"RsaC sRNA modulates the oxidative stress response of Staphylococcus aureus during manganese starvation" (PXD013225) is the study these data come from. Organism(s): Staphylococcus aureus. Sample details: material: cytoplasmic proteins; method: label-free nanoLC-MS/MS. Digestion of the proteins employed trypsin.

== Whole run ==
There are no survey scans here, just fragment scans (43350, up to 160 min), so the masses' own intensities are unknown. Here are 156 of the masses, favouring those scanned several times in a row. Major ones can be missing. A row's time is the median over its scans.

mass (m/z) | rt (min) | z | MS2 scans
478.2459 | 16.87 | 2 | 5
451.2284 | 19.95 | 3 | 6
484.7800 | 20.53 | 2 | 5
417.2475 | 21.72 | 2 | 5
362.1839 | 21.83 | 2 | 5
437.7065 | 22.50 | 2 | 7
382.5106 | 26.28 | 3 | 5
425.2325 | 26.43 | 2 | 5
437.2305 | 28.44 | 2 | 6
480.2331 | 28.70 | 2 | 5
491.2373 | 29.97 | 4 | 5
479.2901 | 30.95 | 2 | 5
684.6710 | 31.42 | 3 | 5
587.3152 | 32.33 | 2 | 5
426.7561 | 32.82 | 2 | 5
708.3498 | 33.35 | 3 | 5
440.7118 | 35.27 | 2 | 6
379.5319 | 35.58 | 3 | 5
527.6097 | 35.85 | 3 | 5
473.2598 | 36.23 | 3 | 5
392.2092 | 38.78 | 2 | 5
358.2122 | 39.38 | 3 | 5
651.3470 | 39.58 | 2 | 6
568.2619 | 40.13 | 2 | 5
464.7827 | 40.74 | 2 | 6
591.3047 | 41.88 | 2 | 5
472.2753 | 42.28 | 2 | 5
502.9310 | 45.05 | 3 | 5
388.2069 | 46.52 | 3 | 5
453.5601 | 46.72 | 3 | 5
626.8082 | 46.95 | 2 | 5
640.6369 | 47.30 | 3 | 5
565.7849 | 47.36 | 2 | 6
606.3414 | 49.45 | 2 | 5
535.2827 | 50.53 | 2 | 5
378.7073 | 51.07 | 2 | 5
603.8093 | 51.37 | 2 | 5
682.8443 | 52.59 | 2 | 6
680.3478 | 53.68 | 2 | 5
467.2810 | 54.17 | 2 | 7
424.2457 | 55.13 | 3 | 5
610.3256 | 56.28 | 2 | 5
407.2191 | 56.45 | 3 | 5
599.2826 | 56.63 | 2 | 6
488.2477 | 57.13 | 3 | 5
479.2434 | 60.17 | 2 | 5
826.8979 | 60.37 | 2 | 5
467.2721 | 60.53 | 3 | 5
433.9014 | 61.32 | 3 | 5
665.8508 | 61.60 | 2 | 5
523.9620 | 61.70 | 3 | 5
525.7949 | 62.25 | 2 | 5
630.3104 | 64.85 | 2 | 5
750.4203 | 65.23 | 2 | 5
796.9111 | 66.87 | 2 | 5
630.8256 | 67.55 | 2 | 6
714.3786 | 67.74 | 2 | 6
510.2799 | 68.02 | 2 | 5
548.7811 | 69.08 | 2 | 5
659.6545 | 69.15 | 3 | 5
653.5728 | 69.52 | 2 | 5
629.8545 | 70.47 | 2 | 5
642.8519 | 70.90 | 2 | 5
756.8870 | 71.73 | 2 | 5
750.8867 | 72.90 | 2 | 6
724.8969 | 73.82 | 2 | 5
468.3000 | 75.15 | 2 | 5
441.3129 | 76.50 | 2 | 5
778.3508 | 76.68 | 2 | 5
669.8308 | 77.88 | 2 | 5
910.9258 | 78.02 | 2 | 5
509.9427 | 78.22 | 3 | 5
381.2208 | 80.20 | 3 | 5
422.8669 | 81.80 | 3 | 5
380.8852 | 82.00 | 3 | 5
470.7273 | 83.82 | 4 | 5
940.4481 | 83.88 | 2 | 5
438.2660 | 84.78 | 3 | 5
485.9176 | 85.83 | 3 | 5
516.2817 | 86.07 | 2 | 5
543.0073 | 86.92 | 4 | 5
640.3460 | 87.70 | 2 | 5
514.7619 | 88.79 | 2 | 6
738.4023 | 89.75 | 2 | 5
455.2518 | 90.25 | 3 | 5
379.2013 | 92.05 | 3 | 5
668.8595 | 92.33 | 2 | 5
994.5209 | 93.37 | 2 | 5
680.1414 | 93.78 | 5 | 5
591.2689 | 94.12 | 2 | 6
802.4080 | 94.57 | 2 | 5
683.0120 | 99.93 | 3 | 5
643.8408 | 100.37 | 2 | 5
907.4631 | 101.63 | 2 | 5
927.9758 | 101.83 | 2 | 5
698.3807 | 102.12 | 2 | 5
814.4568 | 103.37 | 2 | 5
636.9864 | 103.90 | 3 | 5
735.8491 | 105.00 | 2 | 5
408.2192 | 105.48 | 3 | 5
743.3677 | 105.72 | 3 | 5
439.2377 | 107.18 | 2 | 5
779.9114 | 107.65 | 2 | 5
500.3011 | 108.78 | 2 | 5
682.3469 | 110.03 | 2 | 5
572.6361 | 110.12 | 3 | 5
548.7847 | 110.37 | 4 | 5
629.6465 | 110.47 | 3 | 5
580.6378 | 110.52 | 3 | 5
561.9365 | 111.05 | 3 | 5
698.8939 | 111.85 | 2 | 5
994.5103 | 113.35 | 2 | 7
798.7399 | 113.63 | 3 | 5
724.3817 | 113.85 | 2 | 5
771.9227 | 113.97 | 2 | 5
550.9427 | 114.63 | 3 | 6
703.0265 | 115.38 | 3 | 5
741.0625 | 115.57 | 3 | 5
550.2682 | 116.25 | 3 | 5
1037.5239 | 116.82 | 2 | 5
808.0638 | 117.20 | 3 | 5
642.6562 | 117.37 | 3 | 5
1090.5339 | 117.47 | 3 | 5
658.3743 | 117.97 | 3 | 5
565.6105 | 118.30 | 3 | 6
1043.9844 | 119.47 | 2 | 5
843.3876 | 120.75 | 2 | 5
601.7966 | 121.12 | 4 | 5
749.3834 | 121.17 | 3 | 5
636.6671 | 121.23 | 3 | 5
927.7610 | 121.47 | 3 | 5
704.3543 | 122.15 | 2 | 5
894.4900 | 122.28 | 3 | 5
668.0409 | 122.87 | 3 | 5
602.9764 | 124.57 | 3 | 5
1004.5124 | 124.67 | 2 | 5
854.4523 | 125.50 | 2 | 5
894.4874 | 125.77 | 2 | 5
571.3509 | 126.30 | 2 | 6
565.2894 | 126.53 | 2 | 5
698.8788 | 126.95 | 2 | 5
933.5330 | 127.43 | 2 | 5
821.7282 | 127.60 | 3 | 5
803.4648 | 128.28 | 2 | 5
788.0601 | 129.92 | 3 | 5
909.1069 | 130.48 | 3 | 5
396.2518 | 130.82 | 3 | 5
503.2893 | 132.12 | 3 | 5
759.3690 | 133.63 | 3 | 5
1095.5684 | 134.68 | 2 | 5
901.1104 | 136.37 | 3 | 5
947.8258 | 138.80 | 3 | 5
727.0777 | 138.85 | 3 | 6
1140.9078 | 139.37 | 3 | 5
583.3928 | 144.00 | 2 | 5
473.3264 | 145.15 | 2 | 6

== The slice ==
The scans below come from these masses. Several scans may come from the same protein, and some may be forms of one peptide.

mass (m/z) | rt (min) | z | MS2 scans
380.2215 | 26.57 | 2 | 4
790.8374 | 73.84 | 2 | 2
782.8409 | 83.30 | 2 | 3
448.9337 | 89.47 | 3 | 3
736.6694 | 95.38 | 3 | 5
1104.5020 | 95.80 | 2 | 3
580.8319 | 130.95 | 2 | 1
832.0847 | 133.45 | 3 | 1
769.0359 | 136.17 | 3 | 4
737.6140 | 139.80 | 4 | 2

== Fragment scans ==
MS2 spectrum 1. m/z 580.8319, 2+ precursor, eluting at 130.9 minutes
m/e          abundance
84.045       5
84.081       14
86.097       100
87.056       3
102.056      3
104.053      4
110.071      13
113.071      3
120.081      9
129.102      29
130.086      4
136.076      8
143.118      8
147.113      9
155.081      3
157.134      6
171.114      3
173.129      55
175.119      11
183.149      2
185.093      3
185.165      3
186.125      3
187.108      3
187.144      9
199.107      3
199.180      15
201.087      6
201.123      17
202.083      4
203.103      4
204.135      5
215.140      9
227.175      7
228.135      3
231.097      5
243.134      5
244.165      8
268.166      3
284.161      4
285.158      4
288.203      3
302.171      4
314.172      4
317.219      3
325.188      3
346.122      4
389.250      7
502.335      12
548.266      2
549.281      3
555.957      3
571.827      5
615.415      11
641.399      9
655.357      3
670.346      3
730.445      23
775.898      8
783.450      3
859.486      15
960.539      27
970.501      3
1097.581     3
Assignment: SLTEDLLTLR (very high, 99%)
Source protein: Allophanate hydrolase subunit 1 (G0Y27_07475, A0A6G4Q2X2)
Annotated peaks:
84.045  Imm-E-H2O
86.097  Imm-L/I
102.056  Imm-E
173.129  a2
175.119  y1
187.144  internal LT-CO
199.180  internal LL-CO
201.123  b2
203.103  internal TE-CO
215.140  internal LT
227.175  internal LL
231.097  internal TE
284.161  b3-H2O
288.203  y2
302.171  b3
346.122  internal TED
389.250  y3
502.335  y4
571.827  precursor-H2O^2
615.415  y5
730.445  y6
859.486  y7
960.539  y8

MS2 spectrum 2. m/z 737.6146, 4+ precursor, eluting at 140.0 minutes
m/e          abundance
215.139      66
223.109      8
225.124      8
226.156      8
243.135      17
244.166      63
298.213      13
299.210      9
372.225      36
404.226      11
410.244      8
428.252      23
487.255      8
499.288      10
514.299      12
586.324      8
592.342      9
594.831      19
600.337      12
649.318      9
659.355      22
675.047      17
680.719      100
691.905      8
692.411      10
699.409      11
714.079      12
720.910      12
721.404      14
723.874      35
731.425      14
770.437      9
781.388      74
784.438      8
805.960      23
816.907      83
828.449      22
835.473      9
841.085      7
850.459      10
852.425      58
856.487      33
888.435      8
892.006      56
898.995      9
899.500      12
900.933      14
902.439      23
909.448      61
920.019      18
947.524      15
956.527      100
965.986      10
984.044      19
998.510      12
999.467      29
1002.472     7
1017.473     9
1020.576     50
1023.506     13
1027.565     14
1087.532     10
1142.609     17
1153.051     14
Assignment: EIANSKMQDLNAADEEAAMRIIEGTAR (very high, 99%)
Source protein: Large ribosomal subunit protein uL11 (rplK, P0A0F1)
Annotated peaks:
215.139  a2
225.124  b2-H2O
243.135  b2
404.226  y4
586.324  y11-NH3^2
594.831  y11^2
649.318  b12-H2O^2
659.355  y12^2
723.874  y13^2
781.388  y14^2
816.907  y15^2
852.425  y16^2
900.933  y17-NH3^2
902.439  b8
909.448  y17^2
965.986  y18^2
999.467  b9-H2O
1017.473  b9
1023.506  y19^2
1087.532  y20^2
1153.051  y21^2

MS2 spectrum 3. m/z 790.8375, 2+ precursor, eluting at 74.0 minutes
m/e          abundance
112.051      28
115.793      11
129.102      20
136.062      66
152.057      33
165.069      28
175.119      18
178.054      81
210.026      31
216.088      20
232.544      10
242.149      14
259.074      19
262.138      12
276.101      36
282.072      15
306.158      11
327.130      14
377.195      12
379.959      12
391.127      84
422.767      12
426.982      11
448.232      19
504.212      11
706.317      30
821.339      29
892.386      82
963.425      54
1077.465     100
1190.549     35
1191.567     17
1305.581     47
Assignment: M[Oxidation]QDLNAADEEAAMR (very high, 99%)
Source protein: Large ribosomal subunit protein uL11 (rplK, P0A0F1)
Annotated peaks:
175.119  y1
259.074  b2-NH3
276.101  b2
306.158  y2
327.130  b3-CH4SO
377.195  y3
391.127  b3
448.232  y4
504.212  b4
706.317  y6
821.339  y7
892.386  y8
963.425  y9
1077.465  y10
1190.549  y11
1305.581  y12

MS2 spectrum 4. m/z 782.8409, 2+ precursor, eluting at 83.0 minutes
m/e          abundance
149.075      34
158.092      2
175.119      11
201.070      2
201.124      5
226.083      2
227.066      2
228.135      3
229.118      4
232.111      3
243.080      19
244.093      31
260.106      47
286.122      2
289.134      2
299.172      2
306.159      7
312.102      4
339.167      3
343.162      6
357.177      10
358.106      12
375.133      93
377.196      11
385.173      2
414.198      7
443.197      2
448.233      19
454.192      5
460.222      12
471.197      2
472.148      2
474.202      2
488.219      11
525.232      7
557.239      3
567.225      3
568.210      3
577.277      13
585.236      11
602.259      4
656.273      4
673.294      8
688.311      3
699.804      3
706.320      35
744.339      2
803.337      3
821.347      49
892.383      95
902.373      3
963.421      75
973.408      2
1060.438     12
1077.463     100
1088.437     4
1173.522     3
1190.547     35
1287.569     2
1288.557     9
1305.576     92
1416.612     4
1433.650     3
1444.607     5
Compared with scan 3, this peptide measures about 15.99 Da lighter. The peaks in common include that scan's y4, y6, y7, y8, y9, y10, y11 and y12. Shifted by that mass: scan 3's b2 to 260.106, b3 to 375.133, b4 to 488.219.
Assignment: MQDLNAADEEAAMR (very high, 99%)
Source protein: Large ribosomal subunit protein uL11 (rplK, P0A0F1)
Annotated peaks:
158.092  y1-NH3
175.119  y1
201.124  internal DL-CO
228.135  internal LN
229.118  internal DL
232.111  a2
243.080  b2-NH3
244.093  internal QD
260.106  b2
289.134  y2-NH3
299.172  internal LNA
306.159  y2
343.162  internal DLN
357.177  internal QDL
358.106  b3-NH3
375.133  b3
377.196  y3
414.198  internal DLNA
448.233  y4
460.222  a4
488.219  b4
577.277  y5
585.236  b5-NH3
602.259  b5
656.273  b6-NH3
673.294  b6
688.311  y6-H2O
706.320  y6
744.339  b7
803.337  y7-H2O
821.347  y7
892.383  y8
963.421  y9
1060.438  y10-NH3
1077.463  y10
1173.522  y11-NH3
1190.547  y11
1287.569  y12-H2O
1288.557  y12-NH3
1305.576  y12
1416.612  y13-NH3

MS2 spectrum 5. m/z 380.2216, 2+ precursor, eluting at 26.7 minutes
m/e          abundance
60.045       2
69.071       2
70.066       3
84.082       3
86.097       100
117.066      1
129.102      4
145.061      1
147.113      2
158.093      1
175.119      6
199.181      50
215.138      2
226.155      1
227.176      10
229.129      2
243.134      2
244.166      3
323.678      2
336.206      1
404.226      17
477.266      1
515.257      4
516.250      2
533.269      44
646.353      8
Assignment: IIEGTAR (very high, 99%)
Source protein: Large ribosomal subunit protein uL11 (rplK, P0A0F1)
Annotated peaks:
86.097  Imm-L/I
158.093  y1-NH3
175.119  y1
199.181  a2
215.138  internal IE-CO
227.176  b2
229.129  y2-NH3
243.134  internal IE
323.678  y6^2
404.226  y4
515.257  y5-H2O
533.269  y5
646.353  y6

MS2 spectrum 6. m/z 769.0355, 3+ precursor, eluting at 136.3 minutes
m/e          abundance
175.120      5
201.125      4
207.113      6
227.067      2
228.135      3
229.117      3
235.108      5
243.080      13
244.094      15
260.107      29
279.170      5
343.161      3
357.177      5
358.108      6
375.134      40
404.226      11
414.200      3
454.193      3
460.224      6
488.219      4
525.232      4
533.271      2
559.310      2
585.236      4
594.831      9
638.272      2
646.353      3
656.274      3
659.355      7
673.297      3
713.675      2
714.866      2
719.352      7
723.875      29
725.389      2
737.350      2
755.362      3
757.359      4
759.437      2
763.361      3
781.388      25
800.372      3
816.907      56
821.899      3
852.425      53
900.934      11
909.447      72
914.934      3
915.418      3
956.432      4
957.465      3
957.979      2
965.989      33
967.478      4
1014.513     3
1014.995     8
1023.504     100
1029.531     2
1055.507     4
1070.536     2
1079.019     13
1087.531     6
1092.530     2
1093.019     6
Relative to scan 2, the neutral mass is about 642.34 Da lighter. The peaks in common include that scan's y13^2, y14^2, y15^2, y16^2, y17^2, y18^2, y19^2 and y20^2. Moved by the same mass: that scan's b9 to 375.134 (b3 here).
Assignment: MQDLNAADEEAAMRIIEGTAR (very high, 99%)
Source protein: Large ribosomal subunit protein uL11 (rplK, P0A0F1)
Annotated peaks:
175.120  y1
201.125  internal DL-CO
228.135  internal LN
229.117  internal DL
243.080  b2-NH3
244.094  internal QD
260.107  b2
343.161  internal DLN
357.177  internal QDL
358.108  b3-NH3
375.134  b3
404.226  y4
414.200  internal DLNA
460.224  a4
488.219  b4
533.271  y5
559.310  y10^2
585.236  b5-NH3
594.831  y11^2
646.353  y6
656.274  b6-NH3
659.355  y12^2
673.297  b6
714.866  y13-H2O^2
723.875  y13^2
759.437  y7
763.361  precursor-NH3^3
781.388  y14^2
816.907  y15^2
852.425  y16^2
900.934  y17-NH3^2
909.447  y17^2
965.989  y18^2
1014.995  y19-NH3^2
1023.504  y19^2
1079.019  y20-NH3^2
1087.531  y20^2

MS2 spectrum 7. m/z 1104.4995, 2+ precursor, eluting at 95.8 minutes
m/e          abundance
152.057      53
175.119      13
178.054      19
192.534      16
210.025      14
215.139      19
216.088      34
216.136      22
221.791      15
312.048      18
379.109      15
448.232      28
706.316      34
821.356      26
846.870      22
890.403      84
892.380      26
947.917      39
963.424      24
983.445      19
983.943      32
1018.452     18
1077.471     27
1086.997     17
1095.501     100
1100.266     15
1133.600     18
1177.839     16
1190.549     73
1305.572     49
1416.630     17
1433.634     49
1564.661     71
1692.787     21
Against scan 4, this peptide measures about 643.32 Da heavier. The peaks in common include that scan's y4, y6, y7, y8, y9, y10, y11 and y12. Shifted by that mass: that scan's b3 to 1018.452 (b9 here).
Assignment: EIAN[Deamidated]SKMQDLNAADEEAAMR (very high, 99%)
Source protein: Large ribosomal subunit protein uL11 (rplK, P0A0F1)
Annotated peaks:
175.119  y1
215.139  a2
216.136  internal SK
448.232  y4
706.316  y6
821.356  y7
890.403  y16^2
892.380  y8
947.917  y17^2
963.424  y9
983.445  y18^2
983.943  y18^2 isotope
1018.452  b9
1077.471  y10
1095.501  precursor-H2O^2
1190.549  y11
1305.572  y12
1416.630  y13-NH3
1433.634  y13
1564.661  y14
1692.787  y15

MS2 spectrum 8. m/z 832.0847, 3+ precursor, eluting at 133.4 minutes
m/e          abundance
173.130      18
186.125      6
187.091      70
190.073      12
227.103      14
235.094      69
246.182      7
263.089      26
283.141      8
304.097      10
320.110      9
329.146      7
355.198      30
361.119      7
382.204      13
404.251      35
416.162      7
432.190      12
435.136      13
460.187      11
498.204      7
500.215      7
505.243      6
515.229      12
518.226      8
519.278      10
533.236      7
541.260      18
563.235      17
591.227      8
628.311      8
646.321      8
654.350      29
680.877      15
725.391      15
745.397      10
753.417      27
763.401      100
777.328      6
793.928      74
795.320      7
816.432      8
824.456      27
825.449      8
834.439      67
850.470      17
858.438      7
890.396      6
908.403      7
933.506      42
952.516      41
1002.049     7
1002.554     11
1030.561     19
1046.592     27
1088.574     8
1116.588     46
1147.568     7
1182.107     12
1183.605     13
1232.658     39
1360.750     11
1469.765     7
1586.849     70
Assignment: MMGDGVGFIPEKGEIVAPFDGTVK (very high, 99%)
Source protein: PTS family glucose/glucoside (Glc) porter component IIABC (glcB, A0AAJ5CS17)
Annotated peaks:
186.125  internal KG
227.103  internal PE
235.094  a2
246.182  y2
263.089  b2
304.097  internal MGD
320.110  b3
329.146  internal GDGV
355.198  internal PEK
361.119  internal MGDG
382.204  y7^2
404.251  y4
435.136  b4
518.226  internal PFDGT
519.278  y5
541.260  internal PEKGE
563.235  a6
591.227  b6
654.350  internal PEKGEI
680.877  y13^2
745.397  y14^2
763.401  y7
793.928  y15^2
795.320  b8
816.432  y8-H2O
834.439  y8
850.470  y16^2
890.396  b9-H2O
908.403  b9
933.506  y9
952.516  y18^2
1002.049  y19^2
1002.554  y19^2 isotope
1030.561  y20^2
1046.592  y10
1116.588  y22^2
1182.107  y23^2
1232.658  y12
1360.750  y13
1586.849  y15

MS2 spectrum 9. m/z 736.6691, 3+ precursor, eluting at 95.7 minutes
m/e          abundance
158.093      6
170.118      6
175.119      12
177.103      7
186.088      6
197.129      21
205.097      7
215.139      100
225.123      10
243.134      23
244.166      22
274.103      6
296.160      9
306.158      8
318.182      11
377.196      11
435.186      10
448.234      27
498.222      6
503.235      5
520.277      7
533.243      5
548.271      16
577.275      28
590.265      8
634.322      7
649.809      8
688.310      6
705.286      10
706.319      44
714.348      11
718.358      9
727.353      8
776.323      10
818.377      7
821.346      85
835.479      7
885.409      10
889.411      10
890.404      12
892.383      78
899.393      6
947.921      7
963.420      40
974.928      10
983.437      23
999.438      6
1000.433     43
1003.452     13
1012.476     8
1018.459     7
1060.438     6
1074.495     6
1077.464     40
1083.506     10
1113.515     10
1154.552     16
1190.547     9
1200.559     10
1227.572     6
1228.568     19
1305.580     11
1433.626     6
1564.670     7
The same neutral mass as scan 7, at another charge and at about the same time. Recurring here: that scan's y10, y11, y12, y13, y14, y16^2, y17^2 and y18^2.
Assignment: EIAN[Deamidated]SKMQDLNAADEEAAMR (very high, 99%)
Source protein: Large ribosomal subunit protein uL11 (rplK, P0A0F1)
Annotated peaks:
158.093  y1-NH3
175.119  y1
186.088  internal NA
215.139  a2
225.123  b2-H2O
243.134  b2
274.103  internal AN[Deamidated]S
296.160  b3-H2O
306.158  y2
377.196  y3
448.234  y4
498.222  b5-H2O
577.275  y5
649.809  b12-H2O^2
688.310  y6-H2O
706.319  y6
821.346  y7
885.409  b8-H2O
890.404  y16^2
892.383  y8
947.921  y17^2
963.420  y9
974.928  y18-NH3^2
983.437  y18^2
1000.433  b9-H2O
1018.459  b9
1060.438  y10-NH3
1077.464  y10
1113.515  b10-H2O
1190.547  y11
1227.572  b11-H2O
1305.580  y12
1433.626  y13
1564.670  y14

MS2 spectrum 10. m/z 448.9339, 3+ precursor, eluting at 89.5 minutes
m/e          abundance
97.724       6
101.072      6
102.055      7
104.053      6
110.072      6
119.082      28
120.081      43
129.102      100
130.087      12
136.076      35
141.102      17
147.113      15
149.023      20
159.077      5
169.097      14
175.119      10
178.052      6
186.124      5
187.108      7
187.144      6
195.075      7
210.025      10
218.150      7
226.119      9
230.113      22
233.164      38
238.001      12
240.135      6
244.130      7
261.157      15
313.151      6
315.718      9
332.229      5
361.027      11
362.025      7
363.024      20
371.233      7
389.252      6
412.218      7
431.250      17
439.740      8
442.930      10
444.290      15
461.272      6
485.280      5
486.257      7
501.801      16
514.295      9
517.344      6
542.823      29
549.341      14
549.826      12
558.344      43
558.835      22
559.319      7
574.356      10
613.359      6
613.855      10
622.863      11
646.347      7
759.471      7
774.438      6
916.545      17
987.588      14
Assignment: FIPAGSVVLEGKK (very high, 99%)
Source protein: Allophanate hydrolase subunit 1 (G0Y27_07475, A0A6G4Q2X2)
Annotated peaks:
102.055  Imm-E
120.081  Imm-F
129.102  y1-H2O
130.087  y1-NH3
147.113  y1
226.119  internal PAG
233.164  a2
244.130  internal GSV
261.157  b2
313.151  internal PAGS
332.229  y3
412.218  internal PAGSV
442.930  precursor-H2O^3
461.272  y4
542.823  y11^2
574.356  y5
916.545  y9
987.588  y10

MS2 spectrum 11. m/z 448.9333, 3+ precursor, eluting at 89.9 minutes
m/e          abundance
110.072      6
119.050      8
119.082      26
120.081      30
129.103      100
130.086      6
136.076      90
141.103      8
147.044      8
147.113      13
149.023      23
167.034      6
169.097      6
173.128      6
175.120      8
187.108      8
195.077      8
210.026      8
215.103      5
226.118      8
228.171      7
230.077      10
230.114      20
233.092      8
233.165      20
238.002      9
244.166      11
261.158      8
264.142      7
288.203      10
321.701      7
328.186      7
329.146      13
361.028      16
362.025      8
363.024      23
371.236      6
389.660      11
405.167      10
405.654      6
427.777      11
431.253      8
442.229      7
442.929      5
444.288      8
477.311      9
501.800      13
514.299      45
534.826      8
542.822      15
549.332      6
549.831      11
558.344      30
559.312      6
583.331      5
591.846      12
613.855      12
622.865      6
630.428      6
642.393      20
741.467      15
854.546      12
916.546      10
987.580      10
Same precursor as scan 10 and at about the same time. Shared peaks include that scan's b2, y1, y9, y10 and y11^2.
Assignment: FIPAGSVVLEGKK (high, 90%)
Source protein: Allophanate hydrolase subunit 1 (G0Y27_07475, A0A6G4Q2X2)
Annotated peaks:
120.081  Imm-F
129.103  y1-H2O
130.086  y1-NH3
147.113  y1
233.165  a2
261.158  b2
442.929  precursor-H2O^3
542.822  y11^2
916.546  y9
987.580  y10
Apparently also in the isolation window: YNDVLVKPEIR, charge 3, m/z 449.25; its peaks: y1 175.120, y2 288.203, y4 514.299, y5 642.393, y6 741.467, y7 854.546

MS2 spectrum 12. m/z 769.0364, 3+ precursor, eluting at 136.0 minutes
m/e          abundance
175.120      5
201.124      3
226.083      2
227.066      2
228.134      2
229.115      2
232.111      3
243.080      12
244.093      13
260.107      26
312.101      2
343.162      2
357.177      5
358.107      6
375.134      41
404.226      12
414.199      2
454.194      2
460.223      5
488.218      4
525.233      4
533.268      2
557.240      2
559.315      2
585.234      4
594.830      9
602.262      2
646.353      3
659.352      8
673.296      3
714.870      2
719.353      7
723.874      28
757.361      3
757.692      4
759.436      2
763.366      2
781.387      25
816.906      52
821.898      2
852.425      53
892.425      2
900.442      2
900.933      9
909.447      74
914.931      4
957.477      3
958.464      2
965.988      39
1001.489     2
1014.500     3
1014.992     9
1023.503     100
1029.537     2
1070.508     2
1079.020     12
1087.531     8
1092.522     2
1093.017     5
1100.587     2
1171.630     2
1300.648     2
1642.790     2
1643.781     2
Same precursor as scan 6 and at about the same time. The peaks in common include that scan's y13^2, y14^2, y15^2, y16^2, y17^2, y18^2, y19^2 and y20^2.
Assignment: MQDLNAADEEAAMRIIEGTAR (very high, 99%)
Source protein: Large ribosomal subunit protein uL11 (rplK, P0A0F1)
Annotated peaks:
175.120  y1
228.134  internal LN
232.111  a2
243.080  b2-NH3
244.093  internal QD
260.107  b2
343.162  internal DLN
357.177  internal QDL
358.107  b3-NH3
375.134  b3
404.226  y4
414.199  internal DLNA
460.223  a4
488.218  b4
533.268  y5
559.315  y10^2
585.234  b5-NH3
594.830  y11^2
602.262  b5
646.353  y6
659.352  y12^2
673.296  b6
714.870  y13-H2O^2
723.874  y13^2
759.436  y7
763.366  precursor-NH3^3
781.387  y14^2
816.906  y15^2
852.425  y16^2
900.442  y17-H2O^2
900.933  y17-NH3^2
909.447  y17^2
957.477  y18-NH3^2
965.988  y18^2
1014.500  y19-H2O^2
1014.992  y19-NH3^2
1023.503  y19^2
1079.020  y20-NH3^2
1087.531  y20^2
1100.587  y10-NH3
1171.630  y11-NH3

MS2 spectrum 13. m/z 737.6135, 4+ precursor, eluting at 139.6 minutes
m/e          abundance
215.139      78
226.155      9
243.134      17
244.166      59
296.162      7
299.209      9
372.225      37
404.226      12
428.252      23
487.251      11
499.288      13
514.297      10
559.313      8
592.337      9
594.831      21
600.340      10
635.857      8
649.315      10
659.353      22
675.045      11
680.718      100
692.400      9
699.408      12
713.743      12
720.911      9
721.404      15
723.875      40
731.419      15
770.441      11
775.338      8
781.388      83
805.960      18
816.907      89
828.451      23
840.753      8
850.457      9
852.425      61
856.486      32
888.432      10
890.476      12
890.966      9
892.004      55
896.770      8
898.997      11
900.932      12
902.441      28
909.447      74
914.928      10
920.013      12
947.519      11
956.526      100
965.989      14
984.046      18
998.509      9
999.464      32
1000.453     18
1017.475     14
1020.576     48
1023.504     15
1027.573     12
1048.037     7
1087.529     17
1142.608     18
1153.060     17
The same precursor as scan 2 and at about the same time. Shared peaks include that scan's y14^2, y15^2, y16^2, y17^2, y18^2, y19^2, y20^2 and y21^2.
Assignment: EIANSKMQDLNAADEEAAMRIIEGTAR (very high, 99%)
Source protein: Large ribosomal subunit protein uL11 (rplK, P0A0F1)
Annotated peaks:
215.139  a2
243.134  b2
296.162  b3-H2O
404.226  y4
559.313  y10^2
594.831  y11^2
649.315  b12-H2O^2
659.353  y12^2
723.875  y13^2
781.388  y14^2
816.907  y15^2
840.753  y23^3
852.425  y16^2
900.932  y17-NH3^2
902.441  b8
909.447  y17^2
965.989  y18^2
999.464  b9-H2O
1000.453  b9-NH3
1017.475  b9
1023.504  y19^2
1087.529  y20^2
1153.060  y21^2

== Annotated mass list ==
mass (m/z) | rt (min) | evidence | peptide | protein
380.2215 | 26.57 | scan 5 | IIEGTAR | rplK
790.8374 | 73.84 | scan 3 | M[Oxidation]QDLNAADEEAAMR | rplK
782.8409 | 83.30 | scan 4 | MQDLNAADEEAAMR | rplK
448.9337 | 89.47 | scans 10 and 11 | FIPAGSVVLEGKK | Allophanate hydrolase subunit 1 (A0A6G4Q2X2)
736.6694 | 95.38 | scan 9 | EIAN[Deamidated]SKMQDLNAADEEAAMR | rplK
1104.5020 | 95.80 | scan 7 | EIAN[Deamidated]SKMQDLNAADEEAAMR | rplK
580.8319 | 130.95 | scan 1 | SLTEDLLTLR | Allophanate hydrolase subunit 1 (A0A6G4Q2X2)
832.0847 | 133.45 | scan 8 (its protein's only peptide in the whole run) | MMGDGVGFIPEKGEIVAPFDGTVK | glcB (rests on one peptide)
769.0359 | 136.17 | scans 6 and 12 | MQDLNAADEEAAMRIIEGTAR | rplK
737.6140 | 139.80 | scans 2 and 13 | EIANSKMQDLNAADEEAAMRIIEGTAR | rplK

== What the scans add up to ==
- Scans 1, 10 and 11: 2 peptides of Allophanate hydrolase subunit 1 (G0Y27_07475, A0A6G4Q2X2). These scans cover residues 22-31 and 164-176 of its 236 residues.
- Scans 2, 3, 4, 5, 6, 7, 9, 12 and 13: 5 peptides of Large ribosomal subunit protein uL11 (rplK, P0A0F1). These scans cover residues 107-133 of its 140 residues.